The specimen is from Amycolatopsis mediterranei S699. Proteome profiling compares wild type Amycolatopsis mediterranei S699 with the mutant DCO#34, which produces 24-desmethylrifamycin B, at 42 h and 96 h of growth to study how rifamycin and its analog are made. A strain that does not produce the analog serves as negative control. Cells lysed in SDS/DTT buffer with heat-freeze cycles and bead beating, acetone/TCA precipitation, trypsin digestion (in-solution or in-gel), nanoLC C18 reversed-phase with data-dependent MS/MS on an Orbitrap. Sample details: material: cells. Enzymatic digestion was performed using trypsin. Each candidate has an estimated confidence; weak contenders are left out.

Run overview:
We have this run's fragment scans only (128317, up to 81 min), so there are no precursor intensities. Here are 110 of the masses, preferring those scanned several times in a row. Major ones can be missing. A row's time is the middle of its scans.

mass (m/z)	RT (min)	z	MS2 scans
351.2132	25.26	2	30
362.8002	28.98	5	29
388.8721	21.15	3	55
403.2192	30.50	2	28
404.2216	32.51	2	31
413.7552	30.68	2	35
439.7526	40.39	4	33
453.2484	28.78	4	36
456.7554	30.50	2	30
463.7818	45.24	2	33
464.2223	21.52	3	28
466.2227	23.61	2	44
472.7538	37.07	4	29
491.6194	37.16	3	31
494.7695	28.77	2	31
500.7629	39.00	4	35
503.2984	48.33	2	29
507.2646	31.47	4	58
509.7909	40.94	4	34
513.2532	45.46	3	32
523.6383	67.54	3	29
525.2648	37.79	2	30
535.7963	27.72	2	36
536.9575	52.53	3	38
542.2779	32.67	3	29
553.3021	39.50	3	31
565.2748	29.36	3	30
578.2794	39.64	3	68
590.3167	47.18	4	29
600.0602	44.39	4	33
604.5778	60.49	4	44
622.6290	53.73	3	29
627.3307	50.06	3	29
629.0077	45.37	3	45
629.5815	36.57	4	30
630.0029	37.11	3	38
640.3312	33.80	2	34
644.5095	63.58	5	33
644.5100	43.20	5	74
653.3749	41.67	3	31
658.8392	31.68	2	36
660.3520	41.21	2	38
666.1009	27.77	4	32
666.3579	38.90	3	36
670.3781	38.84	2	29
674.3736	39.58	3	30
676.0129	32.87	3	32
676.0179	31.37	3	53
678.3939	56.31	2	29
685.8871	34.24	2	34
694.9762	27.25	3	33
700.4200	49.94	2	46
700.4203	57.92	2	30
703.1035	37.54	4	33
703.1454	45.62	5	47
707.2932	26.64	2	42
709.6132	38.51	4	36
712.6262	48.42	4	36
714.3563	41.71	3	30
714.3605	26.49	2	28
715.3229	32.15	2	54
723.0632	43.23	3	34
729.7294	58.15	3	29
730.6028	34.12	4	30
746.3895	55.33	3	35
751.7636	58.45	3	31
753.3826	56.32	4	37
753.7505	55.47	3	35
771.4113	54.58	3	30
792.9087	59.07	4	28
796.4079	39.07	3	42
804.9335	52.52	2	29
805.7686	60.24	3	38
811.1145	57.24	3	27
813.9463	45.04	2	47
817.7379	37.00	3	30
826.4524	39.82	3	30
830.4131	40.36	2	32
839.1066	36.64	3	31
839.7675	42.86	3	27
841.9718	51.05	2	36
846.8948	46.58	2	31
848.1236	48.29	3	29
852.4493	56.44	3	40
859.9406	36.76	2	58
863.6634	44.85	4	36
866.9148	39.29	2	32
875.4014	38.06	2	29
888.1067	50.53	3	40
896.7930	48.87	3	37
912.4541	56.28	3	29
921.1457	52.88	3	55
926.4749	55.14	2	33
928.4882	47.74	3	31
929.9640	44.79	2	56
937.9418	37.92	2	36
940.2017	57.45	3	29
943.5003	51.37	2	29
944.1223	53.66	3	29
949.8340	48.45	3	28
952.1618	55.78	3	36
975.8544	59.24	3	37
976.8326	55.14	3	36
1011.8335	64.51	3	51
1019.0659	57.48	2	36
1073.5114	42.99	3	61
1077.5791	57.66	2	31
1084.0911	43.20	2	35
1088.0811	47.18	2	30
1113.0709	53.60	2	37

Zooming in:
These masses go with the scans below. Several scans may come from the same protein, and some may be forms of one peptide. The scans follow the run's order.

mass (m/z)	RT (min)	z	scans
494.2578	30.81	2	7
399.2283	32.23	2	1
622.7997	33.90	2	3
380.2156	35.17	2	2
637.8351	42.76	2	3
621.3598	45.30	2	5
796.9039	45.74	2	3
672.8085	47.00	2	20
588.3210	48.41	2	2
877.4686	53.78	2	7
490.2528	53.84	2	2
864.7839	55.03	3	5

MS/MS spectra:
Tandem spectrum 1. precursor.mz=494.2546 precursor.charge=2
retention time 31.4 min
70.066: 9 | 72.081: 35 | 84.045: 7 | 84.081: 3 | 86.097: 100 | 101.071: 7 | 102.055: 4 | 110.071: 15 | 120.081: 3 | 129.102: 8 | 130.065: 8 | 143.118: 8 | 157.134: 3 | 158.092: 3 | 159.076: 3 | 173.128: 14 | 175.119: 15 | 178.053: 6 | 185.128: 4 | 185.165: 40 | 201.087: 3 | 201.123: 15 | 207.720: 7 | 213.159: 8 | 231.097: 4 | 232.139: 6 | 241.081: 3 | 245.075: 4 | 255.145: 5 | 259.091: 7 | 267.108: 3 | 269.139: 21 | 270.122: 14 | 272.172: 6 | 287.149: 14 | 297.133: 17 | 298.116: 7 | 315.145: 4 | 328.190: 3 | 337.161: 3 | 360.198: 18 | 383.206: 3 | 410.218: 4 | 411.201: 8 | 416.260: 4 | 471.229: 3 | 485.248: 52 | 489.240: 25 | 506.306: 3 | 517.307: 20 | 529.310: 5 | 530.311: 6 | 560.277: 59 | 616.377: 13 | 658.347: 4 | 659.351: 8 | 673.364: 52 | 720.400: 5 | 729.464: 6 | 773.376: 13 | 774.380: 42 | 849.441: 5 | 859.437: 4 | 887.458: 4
Marked peaks: y1 = 175.119; y2 = 232.139; y3 = 360.198; y4 = 489.240; y5 = 560.277; y6 = 673.364; y7 = 859.437; b2 = 315.145; y1-NH3 = 158.092; y4-H2O = 471.229; b2-H2O = 297.133; b2-NH3 = 298.116; b3-H2O = 410.218; b3-NH3 = 411.201; a1 = 101.071; a2 = 287.149; p-H2O 2+ = 485.248; internal-LA-CO = 157.134; internal-LA = 185.128; internal-AE = 201.087; E-H2O immonium = 84.045; L/I immonium = 86.097; E immonium = 102.055
Best hit: QWLAEQGR
Confidence: near certain, 99%
Source protein: N5,N10-methylenetetrahydromethanopterin reductase-related protein (RAM_12710, A0A9R0NUW0)

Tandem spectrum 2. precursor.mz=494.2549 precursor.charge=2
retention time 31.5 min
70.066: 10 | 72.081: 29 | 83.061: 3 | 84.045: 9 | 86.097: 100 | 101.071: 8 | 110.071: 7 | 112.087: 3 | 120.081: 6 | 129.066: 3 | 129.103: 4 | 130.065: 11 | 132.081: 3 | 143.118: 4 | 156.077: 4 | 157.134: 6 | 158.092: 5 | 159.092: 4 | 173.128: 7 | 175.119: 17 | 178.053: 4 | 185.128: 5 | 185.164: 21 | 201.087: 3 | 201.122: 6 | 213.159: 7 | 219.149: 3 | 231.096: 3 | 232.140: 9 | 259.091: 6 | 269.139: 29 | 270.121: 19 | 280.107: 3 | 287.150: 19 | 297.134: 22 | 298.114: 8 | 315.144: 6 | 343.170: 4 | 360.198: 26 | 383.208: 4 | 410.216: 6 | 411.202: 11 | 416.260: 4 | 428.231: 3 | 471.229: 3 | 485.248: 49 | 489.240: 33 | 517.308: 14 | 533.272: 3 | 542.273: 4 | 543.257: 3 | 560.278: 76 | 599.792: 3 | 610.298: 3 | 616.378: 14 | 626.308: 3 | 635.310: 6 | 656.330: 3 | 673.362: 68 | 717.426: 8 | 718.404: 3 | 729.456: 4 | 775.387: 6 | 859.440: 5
The same precursor as scan 1 and at about the same time. The peaks in common include scan 1's b2, y1, y2, y3, y4, y5, y6 and y7.
Marked peaks: y1 = 175.119; y2 = 232.140; y3 = 360.198; y4 = 489.240; y5 = 560.278; y6 = 673.362; y7 = 859.440; b2 = 315.144; b3 = 428.231; y1-NH3 = 158.092; y3-NH3 = 343.170; y4-H2O = 471.229; y6-NH3 = 656.330; b2-H2O = 297.134; b3-H2O = 410.216; b3-NH3 = 411.202; b5-H2O = 610.298; a1 = 101.071; a2 = 287.150; p-H2O 2+ = 485.248; internal-LA-CO = 157.134; internal-LA = 185.128; internal-AE = 201.087; E-H2O immonium = 84.045; L/I immonium = 86.097; R-NH3 immonium = 112.087; W immonium = 159.092
Best hit: QWLAEQGR
Confidence: near certain, 99%
Source protein: N5,N10-methylenetetrahydromethanopterin reductase-related protein (RAM_12710, A0A9R0NUW0)

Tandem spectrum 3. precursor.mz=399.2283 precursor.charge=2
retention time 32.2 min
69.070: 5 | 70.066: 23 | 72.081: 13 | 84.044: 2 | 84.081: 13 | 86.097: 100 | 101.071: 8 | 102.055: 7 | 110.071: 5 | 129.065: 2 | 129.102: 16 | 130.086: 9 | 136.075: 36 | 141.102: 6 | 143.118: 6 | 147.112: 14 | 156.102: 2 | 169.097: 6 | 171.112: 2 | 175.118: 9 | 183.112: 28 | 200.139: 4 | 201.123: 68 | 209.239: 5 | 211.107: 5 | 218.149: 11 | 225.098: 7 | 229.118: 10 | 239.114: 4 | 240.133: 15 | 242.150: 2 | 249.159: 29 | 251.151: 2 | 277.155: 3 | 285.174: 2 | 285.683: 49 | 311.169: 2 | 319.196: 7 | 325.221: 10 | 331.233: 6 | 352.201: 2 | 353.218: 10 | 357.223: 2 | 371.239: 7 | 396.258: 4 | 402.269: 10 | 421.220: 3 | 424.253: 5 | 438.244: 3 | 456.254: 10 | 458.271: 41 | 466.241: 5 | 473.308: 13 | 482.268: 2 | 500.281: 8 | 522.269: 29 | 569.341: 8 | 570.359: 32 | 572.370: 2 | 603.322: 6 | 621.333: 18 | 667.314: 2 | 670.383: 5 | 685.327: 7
Marked peaks: y1 = 147.112; y2 = 218.149; y3 = 319.196; y4 = 456.254; y5 = 569.341; y5 2+ = 285.174; b2 = 229.118; b4 2+ = 240.133; y1-H2O = 129.102; y1-NH3 = 130.086; y2-H2O = 200.139; y4-H2O = 438.244; b2-H2O = 211.107; a2 = 201.123; K-NH3 immonium = 84.081; L/I immonium = 86.097; H immonium = 110.071
Best hit: DLIHTAK
Confidence: near certain, 98%
Source protein: N5,N10-methylenetetrahydromethanopterin reductase-related protein (RAM_12710, A0A9R0NUW0)
Further peaks fit a co-eluting peptide: EVPAAIAK [z=2] - y3 = 331.233; y4 = 402.269; y5 = 473.308; y6 = 570.359

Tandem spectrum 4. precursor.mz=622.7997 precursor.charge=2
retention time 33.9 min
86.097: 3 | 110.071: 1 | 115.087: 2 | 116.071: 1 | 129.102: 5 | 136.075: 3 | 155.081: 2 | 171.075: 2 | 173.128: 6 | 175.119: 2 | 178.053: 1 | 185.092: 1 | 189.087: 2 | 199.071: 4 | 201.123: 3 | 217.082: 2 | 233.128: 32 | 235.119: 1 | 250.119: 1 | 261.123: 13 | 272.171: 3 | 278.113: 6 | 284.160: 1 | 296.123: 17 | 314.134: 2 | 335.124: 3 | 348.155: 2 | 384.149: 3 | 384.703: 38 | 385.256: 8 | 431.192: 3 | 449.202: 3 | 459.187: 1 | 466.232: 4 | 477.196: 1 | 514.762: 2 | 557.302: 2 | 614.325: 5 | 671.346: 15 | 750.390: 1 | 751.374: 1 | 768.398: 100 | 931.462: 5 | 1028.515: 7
Marked peaks: y1 = 175.119; y2 = 272.171; y3 = 385.256; y5 = 557.302; y6 = 614.325; y7 = 671.346; y8 = 768.398; y8 2+ = 384.703; y9 = 931.462; y9 2+ = 466.232; y10 = 1028.515; y10 2+ = 514.762; b2 = 217.082; b3 = 314.134; b4 = 477.196; y8-H2O = 750.390; y8-NH3 = 751.374; b2-H2O = 199.071; b3-H2O = 296.123; b4-H2O = 459.187; a2 = 189.087; a4 = 449.202; internal-PG = 155.081; internal-SP = 185.092; internal-PY-CO = 233.128; internal-PY = 261.123; internal-SPY = 348.155; internal-PGGGD = 384.149; L/I immonium = 86.097; Y immonium = 136.075
Best hit: ESPYPGGGDLPR
Confidence: near certain, 99%
Source protein: N5,N10-methylenetetrahydromethanopterin reductase-related protein (RAM_12710, A0A9R0NUW0)

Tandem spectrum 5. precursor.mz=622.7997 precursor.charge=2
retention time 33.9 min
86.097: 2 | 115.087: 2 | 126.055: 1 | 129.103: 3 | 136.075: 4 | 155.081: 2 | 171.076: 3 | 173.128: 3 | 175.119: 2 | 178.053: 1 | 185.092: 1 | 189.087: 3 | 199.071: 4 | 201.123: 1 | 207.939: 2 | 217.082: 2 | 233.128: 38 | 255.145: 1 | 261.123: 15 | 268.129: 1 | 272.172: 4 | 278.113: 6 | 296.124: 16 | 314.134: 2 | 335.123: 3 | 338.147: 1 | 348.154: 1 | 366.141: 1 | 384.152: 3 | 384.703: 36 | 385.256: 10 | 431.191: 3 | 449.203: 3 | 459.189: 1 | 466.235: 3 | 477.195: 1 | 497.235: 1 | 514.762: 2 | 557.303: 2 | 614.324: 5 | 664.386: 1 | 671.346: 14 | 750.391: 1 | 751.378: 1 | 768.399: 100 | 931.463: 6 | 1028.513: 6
The same precursor as scan 4 and at about the same time. Shared peaks include scan 4's y6, y7, y8, y8 2+, y9, y9 2+, y10 and y10 2+.
Marked peaks: y1 = 175.119; y2 = 272.172; y3 = 385.256; y5 = 557.303; y6 = 614.324; y7 = 671.346; y8 = 768.399; y8 2+ = 384.703; y9 = 931.463; y9 2+ = 466.235; y10 = 1028.513; y10 2+ = 514.762; b2 = 217.082; b3 = 314.134; b4 = 477.195; y2-NH3 = 255.145; y8-H2O = 750.391; y8-NH3 = 751.378; b2-H2O = 199.071; b3-H2O = 296.124; b4-H2O = 459.189; a2 = 189.087; a4 = 449.203; internal-PG = 155.081; internal-SP = 185.092; internal-PY-CO = 233.128; internal-PY = 261.123; internal-SPY = 348.154; internal-PGGGD = 384.152; internal-PGGGDL = 497.235; L/I immonium = 86.097; Y immonium = 136.075
Best hit: ESPYPGGGDLPR
Confidence: near certain, 99%
Source protein: N5,N10-methylenetetrahydromethanopterin reductase-related protein (RAM_12710, A0A9R0NUW0)

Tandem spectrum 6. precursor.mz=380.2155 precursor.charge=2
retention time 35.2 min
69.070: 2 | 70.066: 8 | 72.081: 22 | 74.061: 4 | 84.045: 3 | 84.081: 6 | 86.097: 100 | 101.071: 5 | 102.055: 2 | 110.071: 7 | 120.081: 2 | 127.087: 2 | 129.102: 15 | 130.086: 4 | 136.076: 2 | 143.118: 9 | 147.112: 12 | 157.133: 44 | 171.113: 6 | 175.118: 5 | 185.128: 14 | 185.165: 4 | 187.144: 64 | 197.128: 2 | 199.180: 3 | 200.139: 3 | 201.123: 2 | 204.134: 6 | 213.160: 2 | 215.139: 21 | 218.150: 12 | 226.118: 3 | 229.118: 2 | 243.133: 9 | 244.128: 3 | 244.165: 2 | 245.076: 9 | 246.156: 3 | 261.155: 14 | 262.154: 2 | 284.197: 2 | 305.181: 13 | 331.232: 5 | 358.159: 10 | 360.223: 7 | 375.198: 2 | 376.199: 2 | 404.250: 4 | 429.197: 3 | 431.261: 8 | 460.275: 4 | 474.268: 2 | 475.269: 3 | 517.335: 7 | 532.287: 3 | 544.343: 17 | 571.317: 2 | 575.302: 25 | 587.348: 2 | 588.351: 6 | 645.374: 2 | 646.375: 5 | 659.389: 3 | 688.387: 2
Marked peaks: y1 = 147.112; y2 = 218.150; y3 = 331.232; y4 = 460.275; y5 = 575.302; y6 = 688.387; b2 = 185.128; b4 = 429.197; y1-H2O = 129.102; y1-NH3 = 130.086; y2-H2O = 200.139; y2-NH3 = 201.123; a2 = 157.133; internal-LDE = 358.159; E-H2O immonium = 84.045; K-NH3 immonium = 84.081; L/I immonium = 86.097; E immonium = 102.055
Best hit: ALDELAK
Confidence: near certain, 99%
Source protein: N5,N10-methylenetetrahydromethanopterin reductase-related protein (RAM_12710, A0A9R0NUW0)

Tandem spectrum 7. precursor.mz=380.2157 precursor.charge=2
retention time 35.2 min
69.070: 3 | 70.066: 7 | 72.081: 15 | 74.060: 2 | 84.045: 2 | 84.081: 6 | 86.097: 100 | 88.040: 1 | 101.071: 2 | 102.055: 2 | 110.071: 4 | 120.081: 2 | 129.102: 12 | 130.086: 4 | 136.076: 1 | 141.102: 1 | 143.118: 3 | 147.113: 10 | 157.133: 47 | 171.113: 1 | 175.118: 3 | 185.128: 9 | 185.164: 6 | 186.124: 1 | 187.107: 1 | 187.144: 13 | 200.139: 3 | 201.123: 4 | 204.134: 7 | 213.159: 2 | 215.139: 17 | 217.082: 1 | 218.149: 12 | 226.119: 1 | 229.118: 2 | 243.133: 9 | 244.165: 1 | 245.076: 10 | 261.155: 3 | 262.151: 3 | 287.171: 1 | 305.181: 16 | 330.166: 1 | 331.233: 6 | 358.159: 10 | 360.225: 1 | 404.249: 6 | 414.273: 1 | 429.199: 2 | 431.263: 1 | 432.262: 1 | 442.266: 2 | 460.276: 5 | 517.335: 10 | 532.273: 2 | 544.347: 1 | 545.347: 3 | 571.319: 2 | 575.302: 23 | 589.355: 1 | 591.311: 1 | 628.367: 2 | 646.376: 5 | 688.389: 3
The same precursor as scan 6 and at about the same time. The peaks in common include that scan's b2, b4, y1, y2, y3, y4, y5 and y6.
Marked peaks: y1 = 147.113; y2 = 218.149; y3 = 331.233; y4 = 460.276; y5 = 575.302; y6 = 688.389; b2 = 185.128; b4 = 429.199; y1-H2O = 129.102; y1-NH3 = 130.086; y2-H2O = 200.139; y2-NH3 = 201.123; y4-H2O = 442.266; a2 = 157.133; internal-EL-CO = 215.139; internal-DE-CO = 217.082; internal-LD = 229.118; internal-EL = 243.133; internal-DE = 245.076; internal-LDE = 358.159; E-H2O immonium = 84.045; K-NH3 immonium = 84.081; L/I immonium = 86.097; D immonium = 88.040; E immonium = 102.055
Best hit: ALDELAK
Confidence: near certain, 99%
Source protein: N5,N10-methylenetetrahydromethanopterin reductase-related protein (RAM_12710, A0A9R0NUW0)

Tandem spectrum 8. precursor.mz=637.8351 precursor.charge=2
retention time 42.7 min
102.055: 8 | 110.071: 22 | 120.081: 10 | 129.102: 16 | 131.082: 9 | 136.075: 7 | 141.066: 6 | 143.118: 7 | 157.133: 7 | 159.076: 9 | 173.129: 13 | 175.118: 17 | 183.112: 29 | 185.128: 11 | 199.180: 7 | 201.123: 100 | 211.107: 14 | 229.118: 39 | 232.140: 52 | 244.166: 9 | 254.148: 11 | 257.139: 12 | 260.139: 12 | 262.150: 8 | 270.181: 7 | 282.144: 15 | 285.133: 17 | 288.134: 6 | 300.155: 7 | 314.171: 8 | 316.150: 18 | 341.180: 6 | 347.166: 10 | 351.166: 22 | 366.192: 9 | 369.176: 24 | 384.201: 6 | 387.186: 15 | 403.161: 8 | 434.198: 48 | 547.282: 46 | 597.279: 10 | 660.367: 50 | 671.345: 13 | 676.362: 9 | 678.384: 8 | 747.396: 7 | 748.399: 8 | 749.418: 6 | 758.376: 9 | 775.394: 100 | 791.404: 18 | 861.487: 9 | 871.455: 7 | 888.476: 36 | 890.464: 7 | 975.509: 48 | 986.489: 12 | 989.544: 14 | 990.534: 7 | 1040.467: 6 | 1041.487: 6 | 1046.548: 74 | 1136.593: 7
Marked peaks: y1 = 175.118; y2 = 232.140; y3 = 347.166; y4 = 434.198; y5 = 547.282; y6 = 660.367; y7 = 775.394; y8 = 888.476; y9 = 975.509; y10 = 1046.548; b2 = 229.118; b3 = 300.155; b4 = 387.186; y8-NH3 = 871.455; b2-H2O = 211.107; b3-H2O = 282.144; b4-H2O = 369.176; a1 = 102.055; a2 = 201.123; internal-AS-CO = 131.082; internal-AS-H2O = 141.066; internal-AS = 159.076; internal-SLD = 316.150
Best hit: EVASLDLISDGR
Confidence: near certain, 99%
Source protein: N5,N10-methylenetetrahydromethanopterin reductase-related protein (RAM_12710, A0A9R0NUW0)

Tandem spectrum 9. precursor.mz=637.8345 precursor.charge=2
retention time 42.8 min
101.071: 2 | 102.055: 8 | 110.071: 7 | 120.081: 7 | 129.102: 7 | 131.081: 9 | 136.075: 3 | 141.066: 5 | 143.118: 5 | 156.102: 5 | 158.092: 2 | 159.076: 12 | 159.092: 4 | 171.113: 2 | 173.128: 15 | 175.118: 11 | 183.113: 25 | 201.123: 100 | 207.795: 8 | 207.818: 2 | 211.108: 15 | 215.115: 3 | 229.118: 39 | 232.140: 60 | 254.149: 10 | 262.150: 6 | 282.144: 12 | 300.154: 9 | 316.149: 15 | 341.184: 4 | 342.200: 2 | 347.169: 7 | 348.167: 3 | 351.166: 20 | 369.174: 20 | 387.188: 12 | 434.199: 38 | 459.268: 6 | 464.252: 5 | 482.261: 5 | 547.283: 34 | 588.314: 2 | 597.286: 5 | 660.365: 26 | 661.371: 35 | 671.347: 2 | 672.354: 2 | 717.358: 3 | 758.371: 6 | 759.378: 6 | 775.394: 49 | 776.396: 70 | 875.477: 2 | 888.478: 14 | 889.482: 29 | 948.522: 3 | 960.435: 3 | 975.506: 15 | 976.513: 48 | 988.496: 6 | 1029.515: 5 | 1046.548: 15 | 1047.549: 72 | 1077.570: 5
Same precursor as scan 8 and at about the same time. Shared peaks include scan 8's y3, y4, y5, y6, y7, y8, y9 and y10.
Marked peaks: y1 = 175.118; y2 = 232.140; y3 = 347.169; y4 = 434.199; y5 = 547.283; y6 = 660.365; y7 = 775.394; y8 = 888.478; y9 = 975.506; y10 = 1046.548; b2 = 229.118; b3 = 300.154; b4 = 387.188; y1-NH3 = 158.092; y2-NH3 = 215.115; y7-NH3 = 758.371; y10-NH3 = 1029.515; b2-H2O = 211.108; b3-H2O = 282.144; b4-H2O = 369.174; b5-H2O = 482.261; b6-H2O = 597.286; a1 = 102.055; a2 = 201.123; internal-AS-CO = 131.081; internal-AS-H2O = 141.066; internal-VA-CO = 143.118; internal-AS = 159.076; internal-VA = 171.113; internal-SLD = 316.149; internal-LDL = 342.200
Best hit: EVASLDLISDGR
Confidence: near certain, 99%
Source protein: N5,N10-methylenetetrahydromethanopterin reductase-related protein (RAM_12710, A0A9R0NUW0)

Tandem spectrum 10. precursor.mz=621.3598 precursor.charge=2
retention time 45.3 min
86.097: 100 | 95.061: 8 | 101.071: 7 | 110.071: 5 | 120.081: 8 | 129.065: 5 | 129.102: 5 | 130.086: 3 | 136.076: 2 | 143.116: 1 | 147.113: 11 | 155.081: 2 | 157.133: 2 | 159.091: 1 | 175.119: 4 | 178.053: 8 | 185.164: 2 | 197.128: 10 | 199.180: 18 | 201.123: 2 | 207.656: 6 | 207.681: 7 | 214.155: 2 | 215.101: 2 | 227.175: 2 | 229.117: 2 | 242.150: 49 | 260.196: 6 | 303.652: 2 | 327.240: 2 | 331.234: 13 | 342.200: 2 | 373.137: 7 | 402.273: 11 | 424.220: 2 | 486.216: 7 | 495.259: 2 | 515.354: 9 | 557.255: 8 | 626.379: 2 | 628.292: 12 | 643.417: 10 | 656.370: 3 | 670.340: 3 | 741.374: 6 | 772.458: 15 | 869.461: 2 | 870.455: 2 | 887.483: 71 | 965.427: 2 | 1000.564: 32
Marked peaks: y1 = 147.113; y2 = 260.196; y3 = 331.234; y4 = 402.273; y5 = 515.354; y6 = 643.417; y7 = 772.458; y8 = 887.483; y9 = 1000.564; b2 = 129.065; b3 = 242.150; y1-H2O = 129.102; y1-NH3 = 130.086; y6-NH3 = 626.379; y8-H2O = 869.461; y8-NH3 = 870.455; a2 = 101.071; a3 = 214.155; internal-LI-CO = 199.180; internal-ID-CO = 201.123; internal-LI = 227.175; internal-ID = 229.117; internal-LID = 342.200; internal-DEQ = 373.137; internal-IDEQ = 486.216; L/I immonium = 86.097
Best hit: GALIDEQLAALK
Confidence: near certain, 99%
Source protein: N5,N10-methylenetetrahydromethanopterin reductase-related protein (RAM_12710, A0A9R0NUW0)

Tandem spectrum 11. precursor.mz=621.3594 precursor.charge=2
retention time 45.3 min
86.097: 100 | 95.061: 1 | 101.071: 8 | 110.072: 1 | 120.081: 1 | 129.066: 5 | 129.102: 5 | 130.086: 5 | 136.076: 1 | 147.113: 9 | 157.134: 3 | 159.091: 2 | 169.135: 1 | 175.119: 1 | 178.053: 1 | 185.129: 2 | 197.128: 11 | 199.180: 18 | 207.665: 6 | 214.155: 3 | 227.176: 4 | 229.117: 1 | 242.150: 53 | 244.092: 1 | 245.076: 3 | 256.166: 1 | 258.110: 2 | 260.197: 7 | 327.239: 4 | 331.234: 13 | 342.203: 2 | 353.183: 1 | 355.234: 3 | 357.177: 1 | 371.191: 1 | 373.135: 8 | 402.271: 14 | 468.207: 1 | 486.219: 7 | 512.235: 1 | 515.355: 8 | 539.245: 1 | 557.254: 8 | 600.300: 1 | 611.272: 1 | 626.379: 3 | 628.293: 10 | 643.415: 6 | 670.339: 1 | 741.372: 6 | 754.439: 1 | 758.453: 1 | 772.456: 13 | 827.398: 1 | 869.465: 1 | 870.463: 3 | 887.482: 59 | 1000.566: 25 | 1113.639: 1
Same precursor as scan 10 and at about the same time. Shared peaks include that scan's y2, y3, y4, y5, y6, y7, y8 and y9.
Marked peaks: y1 = 147.113; y2 = 260.197; y3 = 331.234; y4 = 402.271; y5 = 515.355; y6 = 643.415; y7 = 772.456; y8 = 887.482; y9 = 1000.566; b2 = 129.066; b3 = 242.150; b4 = 355.234; y1-H2O = 129.102; y1-NH3 = 130.086; y7-H2O = 754.439; y8-H2O = 869.465; y8-NH3 = 870.463; a2 = 101.071; a3 = 214.155; a4 = 327.239; internal-AL-CO = 157.134; internal-AL = 185.129; internal-LI-CO = 199.180; internal-LI = 227.176; internal-ID = 229.117; internal-DE = 245.076; internal-LAA = 256.166; internal-EQ = 258.110; internal-LID = 342.203; internal-EQL-H2O = 353.183; internal-EQL = 371.191; internal-DEQ = 373.135; internal-IDEQ = 486.219; L/I immonium = 86.097
Best hit: GALIDEQLAALK
Confidence: near certain, 99%
Source protein: N5,N10-methylenetetrahydromethanopterin reductase-related protein (RAM_12710, A0A9R0NUW0)

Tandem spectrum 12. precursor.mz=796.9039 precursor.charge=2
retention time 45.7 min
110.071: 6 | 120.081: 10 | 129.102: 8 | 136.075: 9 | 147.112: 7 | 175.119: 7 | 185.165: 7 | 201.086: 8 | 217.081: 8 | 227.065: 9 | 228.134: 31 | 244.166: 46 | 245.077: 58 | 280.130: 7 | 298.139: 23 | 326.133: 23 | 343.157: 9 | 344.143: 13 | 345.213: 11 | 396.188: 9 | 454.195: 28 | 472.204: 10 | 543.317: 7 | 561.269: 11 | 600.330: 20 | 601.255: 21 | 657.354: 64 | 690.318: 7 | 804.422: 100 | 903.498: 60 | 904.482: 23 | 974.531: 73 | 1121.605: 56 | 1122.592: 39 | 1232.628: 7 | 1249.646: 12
Marked peaks: y1 = 147.112; y2 = 244.166; y3 = 345.213; y5 = 543.317; y6 = 600.330; y7 = 657.354; y8 = 804.422; y9 = 903.498; y10 = 974.531; y11 = 1121.605; y12 = 1249.646; b2 = 245.077; b3 = 344.143; b4 = 472.204; b6 = 690.318; y1-H2O = 129.102; y12-NH3 = 1232.628; b2-H2O = 227.065; b3-H2O = 326.133; b4-H2O = 454.195; b5-H2O = 601.255; a2 = 217.081; internal-VQ = 228.134; F immonium = 120.081
Best hit: EDVQFAVFGGPTTPK
Confidence: near certain, 99%
Source protein: N5,N10-methylenetetrahydromethanopterin reductase-related protein (RAM_12710, A0A9R0NUW0)

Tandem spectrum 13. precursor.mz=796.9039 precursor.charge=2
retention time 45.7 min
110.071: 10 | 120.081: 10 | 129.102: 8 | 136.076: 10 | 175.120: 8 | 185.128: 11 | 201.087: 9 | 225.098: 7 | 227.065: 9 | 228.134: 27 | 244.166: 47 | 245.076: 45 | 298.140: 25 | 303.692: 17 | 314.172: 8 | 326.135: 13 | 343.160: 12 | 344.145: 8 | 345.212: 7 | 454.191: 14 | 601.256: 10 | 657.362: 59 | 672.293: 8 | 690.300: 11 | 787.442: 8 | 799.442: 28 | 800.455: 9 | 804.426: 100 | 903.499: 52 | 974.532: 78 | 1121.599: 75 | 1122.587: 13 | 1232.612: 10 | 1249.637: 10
The same precursor as scan 12 and at about the same time. The peaks in common include scan 12's y2, y3, y7, y8, y9, y10, y11 and y12.
Marked peaks: y2 = 244.166; y3 = 345.212; y7 = 657.362; y8 = 804.426; y9 = 903.499; y10 = 974.532; y11 = 1121.599; y12 = 1249.637; b2 = 245.076; b3 = 344.145; b6 = 690.300; y1-H2O = 129.102; y12-NH3 = 1232.612; b2-H2O = 227.065; b3-H2O = 326.135; b4-H2O = 454.191; b5-H2O = 601.256; b6-H2O = 672.293; internal-VQ = 228.134; internal-DVQ = 343.160; F immonium = 120.081
Best hit: EDVQFAVFGGPTTPK
Confidence: near certain, 99%
Source protein: N5,N10-methylenetetrahydromethanopterin reductase-related protein (RAM_12710, A0A9R0NUW0)

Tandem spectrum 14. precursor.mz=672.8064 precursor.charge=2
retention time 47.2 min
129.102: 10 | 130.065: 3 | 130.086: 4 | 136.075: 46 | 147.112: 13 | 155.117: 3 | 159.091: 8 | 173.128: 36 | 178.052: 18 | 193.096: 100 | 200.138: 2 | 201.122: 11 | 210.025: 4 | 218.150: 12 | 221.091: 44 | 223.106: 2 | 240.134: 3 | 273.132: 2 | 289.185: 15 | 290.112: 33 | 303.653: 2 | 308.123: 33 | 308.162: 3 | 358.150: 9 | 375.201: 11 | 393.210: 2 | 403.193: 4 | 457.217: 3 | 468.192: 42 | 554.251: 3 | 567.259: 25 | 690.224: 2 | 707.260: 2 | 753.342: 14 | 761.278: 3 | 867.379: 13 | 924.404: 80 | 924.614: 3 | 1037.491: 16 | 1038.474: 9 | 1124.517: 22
Marked peaks: none
Best hit: none found

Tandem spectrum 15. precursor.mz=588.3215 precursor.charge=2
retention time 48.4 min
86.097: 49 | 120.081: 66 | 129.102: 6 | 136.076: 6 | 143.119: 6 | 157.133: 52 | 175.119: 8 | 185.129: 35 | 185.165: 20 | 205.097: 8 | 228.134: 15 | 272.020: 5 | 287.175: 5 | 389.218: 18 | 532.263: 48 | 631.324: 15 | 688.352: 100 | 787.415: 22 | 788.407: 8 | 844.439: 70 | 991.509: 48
Marked peaks: y1 = 175.119; y4 = 532.263; y5 = 631.324; y6 = 688.352; y7 = 787.415; y8 = 844.439; y9 = 991.509; b2 = 185.129; b4 = 389.218; a2 = 157.133; internal-FG = 205.097; L/I immonium = 86.097; F immonium = 120.081
Best hit: ALFGVGVGWNR
Confidence: near certain, 99%
Source protein: N5,N10-methylenetetrahydromethanopterin reductase-related protein (RAM_12710, A0A9R0NUW0)

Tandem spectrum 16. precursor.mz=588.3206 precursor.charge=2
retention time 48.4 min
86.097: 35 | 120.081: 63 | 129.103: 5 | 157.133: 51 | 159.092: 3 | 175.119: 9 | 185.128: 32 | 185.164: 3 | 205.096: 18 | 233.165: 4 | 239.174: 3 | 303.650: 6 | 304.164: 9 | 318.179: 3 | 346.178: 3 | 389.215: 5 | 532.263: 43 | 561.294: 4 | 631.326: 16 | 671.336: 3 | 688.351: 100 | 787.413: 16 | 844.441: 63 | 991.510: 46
The same precursor as scan 15 and at about the same time. Shared peaks include that scan's b4, y1, y4, y5, y6, y7, y8 and y9.
Marked peaks: y1 = 175.119; y4 = 532.263; y5 = 631.326; y6 = 688.351; y7 = 787.413; y8 = 844.441; y9 = 991.510; b2 = 185.128; b4 = 389.215; a2 = 157.133; internal-FG = 205.096; internal-FGV = 304.164; internal-LFG = 318.179; L/I immonium = 86.097; F immonium = 120.081; W immonium = 159.092
Best hit: ALFGVGVGWNR
Confidence: near certain, 99%
Source protein: N5,N10-methylenetetrahydromethanopterin reductase-related protein (RAM_12710, A0A9R0NUW0)

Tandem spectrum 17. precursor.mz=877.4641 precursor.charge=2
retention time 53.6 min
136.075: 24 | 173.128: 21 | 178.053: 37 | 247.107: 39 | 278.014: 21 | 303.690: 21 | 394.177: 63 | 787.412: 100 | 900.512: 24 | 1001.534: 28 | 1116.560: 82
Marked peaks: y7 = 787.412; y8 = 900.512; y9 = 1001.534; y10 = 1116.560; b2-H2O = 247.107; b3-H2O = 394.177; Y immonium = 136.075
Best hit: YTFLLDTLPEAETLK
Confidence: very likely, 90%
Source protein: N5,N10-methylenetetrahydromethanopterin reductase-related protein (RAM_12710, A0A9R0NUW0)

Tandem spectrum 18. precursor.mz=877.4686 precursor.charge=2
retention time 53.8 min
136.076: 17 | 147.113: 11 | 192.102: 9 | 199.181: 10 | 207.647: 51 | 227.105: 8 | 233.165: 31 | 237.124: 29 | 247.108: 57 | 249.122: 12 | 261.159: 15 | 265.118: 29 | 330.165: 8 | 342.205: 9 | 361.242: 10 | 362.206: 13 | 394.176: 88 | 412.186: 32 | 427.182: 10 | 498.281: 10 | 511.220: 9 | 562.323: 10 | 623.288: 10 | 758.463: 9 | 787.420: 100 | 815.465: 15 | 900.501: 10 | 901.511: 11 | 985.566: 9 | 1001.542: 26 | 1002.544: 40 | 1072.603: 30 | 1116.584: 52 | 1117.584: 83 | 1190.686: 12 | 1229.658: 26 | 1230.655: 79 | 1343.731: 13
Same precursor as scan 17 and at about the same time. Shared peaks include scan 17's y7, y8, y9 and y10.
Marked peaks: y1 = 147.113; y3 = 361.242; y7 = 787.420; y8 = 900.501; y9 = 1001.542; y10 = 1116.584; y11 = 1229.658; b2 = 265.118; b3 = 412.186; b2-H2O = 247.108; b3-H2O = 394.176; a2 = 237.124; internal-FL-CO = 233.165; internal-TF = 249.122; internal-FL = 261.159; internal-LDT = 330.165; internal-TFL = 362.206; internal-PEAE = 427.182; Y immonium = 136.076; y8 M+1 = 901.511
Best hit: YTFLLDTLPEAETLK
Confidence: near certain, 99%
Source protein: N5,N10-methylenetetrahydromethanopterin reductase-related protein (RAM_12710, A0A9R0NUW0)

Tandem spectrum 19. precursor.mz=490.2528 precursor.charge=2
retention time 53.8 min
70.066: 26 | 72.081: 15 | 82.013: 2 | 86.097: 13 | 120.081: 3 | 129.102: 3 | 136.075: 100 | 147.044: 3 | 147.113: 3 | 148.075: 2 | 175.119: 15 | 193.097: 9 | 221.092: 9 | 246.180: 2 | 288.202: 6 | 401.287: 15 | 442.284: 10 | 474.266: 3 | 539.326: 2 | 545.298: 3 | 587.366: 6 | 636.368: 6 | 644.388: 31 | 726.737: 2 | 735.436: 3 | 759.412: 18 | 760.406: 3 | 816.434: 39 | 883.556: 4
Marked peaks: y1 = 175.119; y2 = 288.202; y3 = 401.287; y4 = 587.366; y5 = 644.388; y6 = 759.412; y7 = 816.434; b2 = 221.092; a2 = 193.097; L/I immonium = 86.097; Y immonium = 136.075
Best hit: YGDGWLLR
Confidence: near certain, 99%
Source protein: N5,N10-methylenetetrahydromethanopterin reductase-related protein (RAM_12710, A0A9R0NUW0)

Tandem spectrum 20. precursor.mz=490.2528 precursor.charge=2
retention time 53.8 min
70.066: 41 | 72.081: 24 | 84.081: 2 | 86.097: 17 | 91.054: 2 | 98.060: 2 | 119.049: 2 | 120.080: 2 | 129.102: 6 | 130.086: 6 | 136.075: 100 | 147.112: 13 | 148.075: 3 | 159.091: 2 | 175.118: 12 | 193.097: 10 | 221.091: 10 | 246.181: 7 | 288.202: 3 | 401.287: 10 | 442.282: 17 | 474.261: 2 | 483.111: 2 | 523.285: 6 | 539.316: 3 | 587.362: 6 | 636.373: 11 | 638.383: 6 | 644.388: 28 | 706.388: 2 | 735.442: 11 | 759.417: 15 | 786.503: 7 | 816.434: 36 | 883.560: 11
Same precursor as scan 19 and at about the same time. Recurring here: scan 19's b2, y1, y2, y3, y4, y5, y6 and y7.
Marked peaks: y1 = 175.118; y2 = 288.202; y3 = 401.287; y4 = 587.362; y5 = 644.388; y6 = 759.417; y7 = 816.434; b2 = 221.091; a2 = 193.097; L/I immonium = 86.097; Y immonium = 136.075; W immonium = 159.091
Best hit: YGDGWLLR
Confidence: near certain, 99%
Source protein: N5,N10-methylenetetrahydromethanopterin reductase-related protein (RAM_12710, A0A9R0NUW0)

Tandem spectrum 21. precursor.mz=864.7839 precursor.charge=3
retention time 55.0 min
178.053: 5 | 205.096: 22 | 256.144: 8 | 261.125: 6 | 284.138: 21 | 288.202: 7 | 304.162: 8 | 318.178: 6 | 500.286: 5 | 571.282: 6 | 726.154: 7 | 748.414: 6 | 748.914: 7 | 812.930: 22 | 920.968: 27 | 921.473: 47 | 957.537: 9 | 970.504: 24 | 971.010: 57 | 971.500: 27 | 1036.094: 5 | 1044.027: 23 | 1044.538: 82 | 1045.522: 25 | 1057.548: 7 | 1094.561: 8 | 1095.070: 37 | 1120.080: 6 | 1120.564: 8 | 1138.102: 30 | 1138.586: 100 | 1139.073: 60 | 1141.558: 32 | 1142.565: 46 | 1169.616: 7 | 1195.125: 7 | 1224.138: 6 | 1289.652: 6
Marked peaks: y2 = 304.162; y9 = 957.537; y11 = 1169.616; y14 2+ = 748.414; y15 2+ = 812.930; y17 2+ = 920.968; y18 2+ = 970.504; y19 2+ = 1044.027; y20 2+ = 1094.561; y21 2+ = 1138.102; b2 = 205.096; b3 = 318.178; y14 2+ M+1 = 748.914; y17 2+ M+1 = 921.473
Best hit: FGISTFVTDEGIRPDVLGAALEER
Confidence: very likely, 90%
Source protein: N5,N10-methylenetetrahydromethanopterin reductase-related protein (RAM_12710, A0A9R0NUW0)

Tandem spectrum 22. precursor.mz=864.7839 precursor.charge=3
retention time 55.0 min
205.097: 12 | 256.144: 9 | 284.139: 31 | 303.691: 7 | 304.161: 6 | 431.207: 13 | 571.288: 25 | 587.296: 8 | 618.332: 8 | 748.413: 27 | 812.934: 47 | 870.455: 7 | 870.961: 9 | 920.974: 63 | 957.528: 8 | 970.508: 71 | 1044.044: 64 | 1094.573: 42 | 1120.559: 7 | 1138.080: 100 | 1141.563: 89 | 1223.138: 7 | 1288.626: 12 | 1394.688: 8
The same precursor as scan 21 and at about the same time. Recurring here: that scan's y9, y14 2+, y15 2+, y17 2+, y18 2+, y19 2+, y20 2+ and y21 2+.
Marked peaks: y2 = 304.161; y9 = 957.528; y14 2+ = 748.413; y15 2+ = 812.934; y16 2+ = 870.455; y17 2+ = 920.974; y18 2+ = 970.508; y19 2+ = 1044.044; y20 2+ = 1094.573; y21 2+ = 1138.080; y23 2+ = 1223.138; b2 = 205.097; y16 2+ M+1 = 870.961
Best hit: FGISTFVTDEGIRPDVLGAALEER
Confidence: near certain, 99%
Source protein: N5,N10-methylenetetrahydromethanopterin reductase-related protein (RAM_12710, A0A9R0NUW0)
Further peaks fit a co-eluting peptide: GVPWFPPDVDAWSVR [z=2] - b5 = 587.296; y5 = 618.332; y10 = 1141.563; y11 = 1288.626

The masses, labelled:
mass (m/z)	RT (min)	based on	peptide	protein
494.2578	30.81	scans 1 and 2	QWLAEQGR	N5,N10-methylenetetrahydromethanopterin reductase-related protein (A0A9R0NUW0)
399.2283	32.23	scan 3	DLIHTAK	N5,N10-methylenetetrahydromethanopterin reductase-related protein (A0A9R0NUW0)
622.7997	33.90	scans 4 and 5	ESPYPGGGDLPR	N5,N10-methylenetetrahydromethanopterin reductase-related protein (A0A9R0NUW0)
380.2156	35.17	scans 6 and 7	ALDELAK	N5,N10-methylenetetrahydromethanopterin reductase-related protein (A0A9R0NUW0)
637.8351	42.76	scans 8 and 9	EVASLDLISDGR	N5,N10-methylenetetrahydromethanopterin reductase-related protein (A0A9R0NUW0)
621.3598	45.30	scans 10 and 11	GALIDEQLAALK	N5,N10-methylenetetrahydromethanopterin reductase-related protein (A0A9R0NUW0)
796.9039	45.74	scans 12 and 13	EDVQFAVFGGPTTPK	N5,N10-methylenetetrahydromethanopterin reductase-related protein (A0A9R0NUW0)
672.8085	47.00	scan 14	unknown	-
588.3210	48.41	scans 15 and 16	ALFGVGVGWNR	N5,N10-methylenetetrahydromethanopterin reductase-related protein (A0A9R0NUW0)
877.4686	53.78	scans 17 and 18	YTFLLDTLPEAETLK	N5,N10-methylenetetrahydromethanopterin reductase-related protein (A0A9R0NUW0)
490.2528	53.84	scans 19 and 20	YGDGWLLR	N5,N10-methylenetetrahydromethanopterin reductase-related protein (A0A9R0NUW0)
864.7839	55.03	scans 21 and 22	FGISTFVTDEGIRPDVLGAALEER	N5,N10-methylenetetrahydromethanopterin reductase-related protein (A0A9R0NUW0)

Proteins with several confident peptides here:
- Scans 1, 2, 3, 4, 5, 6, 7, 8, 9, 10, 11, 12, 13, 15, 16, 17, 18, 19, 20, 21 and 22: 11 peptides of N5,N10-methylenetetrahydromethanopterin reductase-related protein (RAM_12710, A0A9R0NUW0). These scans cover residues 3-26, 44-55, 90-119, 133-144, 194-201, 214-236 and 249-270 of its 276 residues.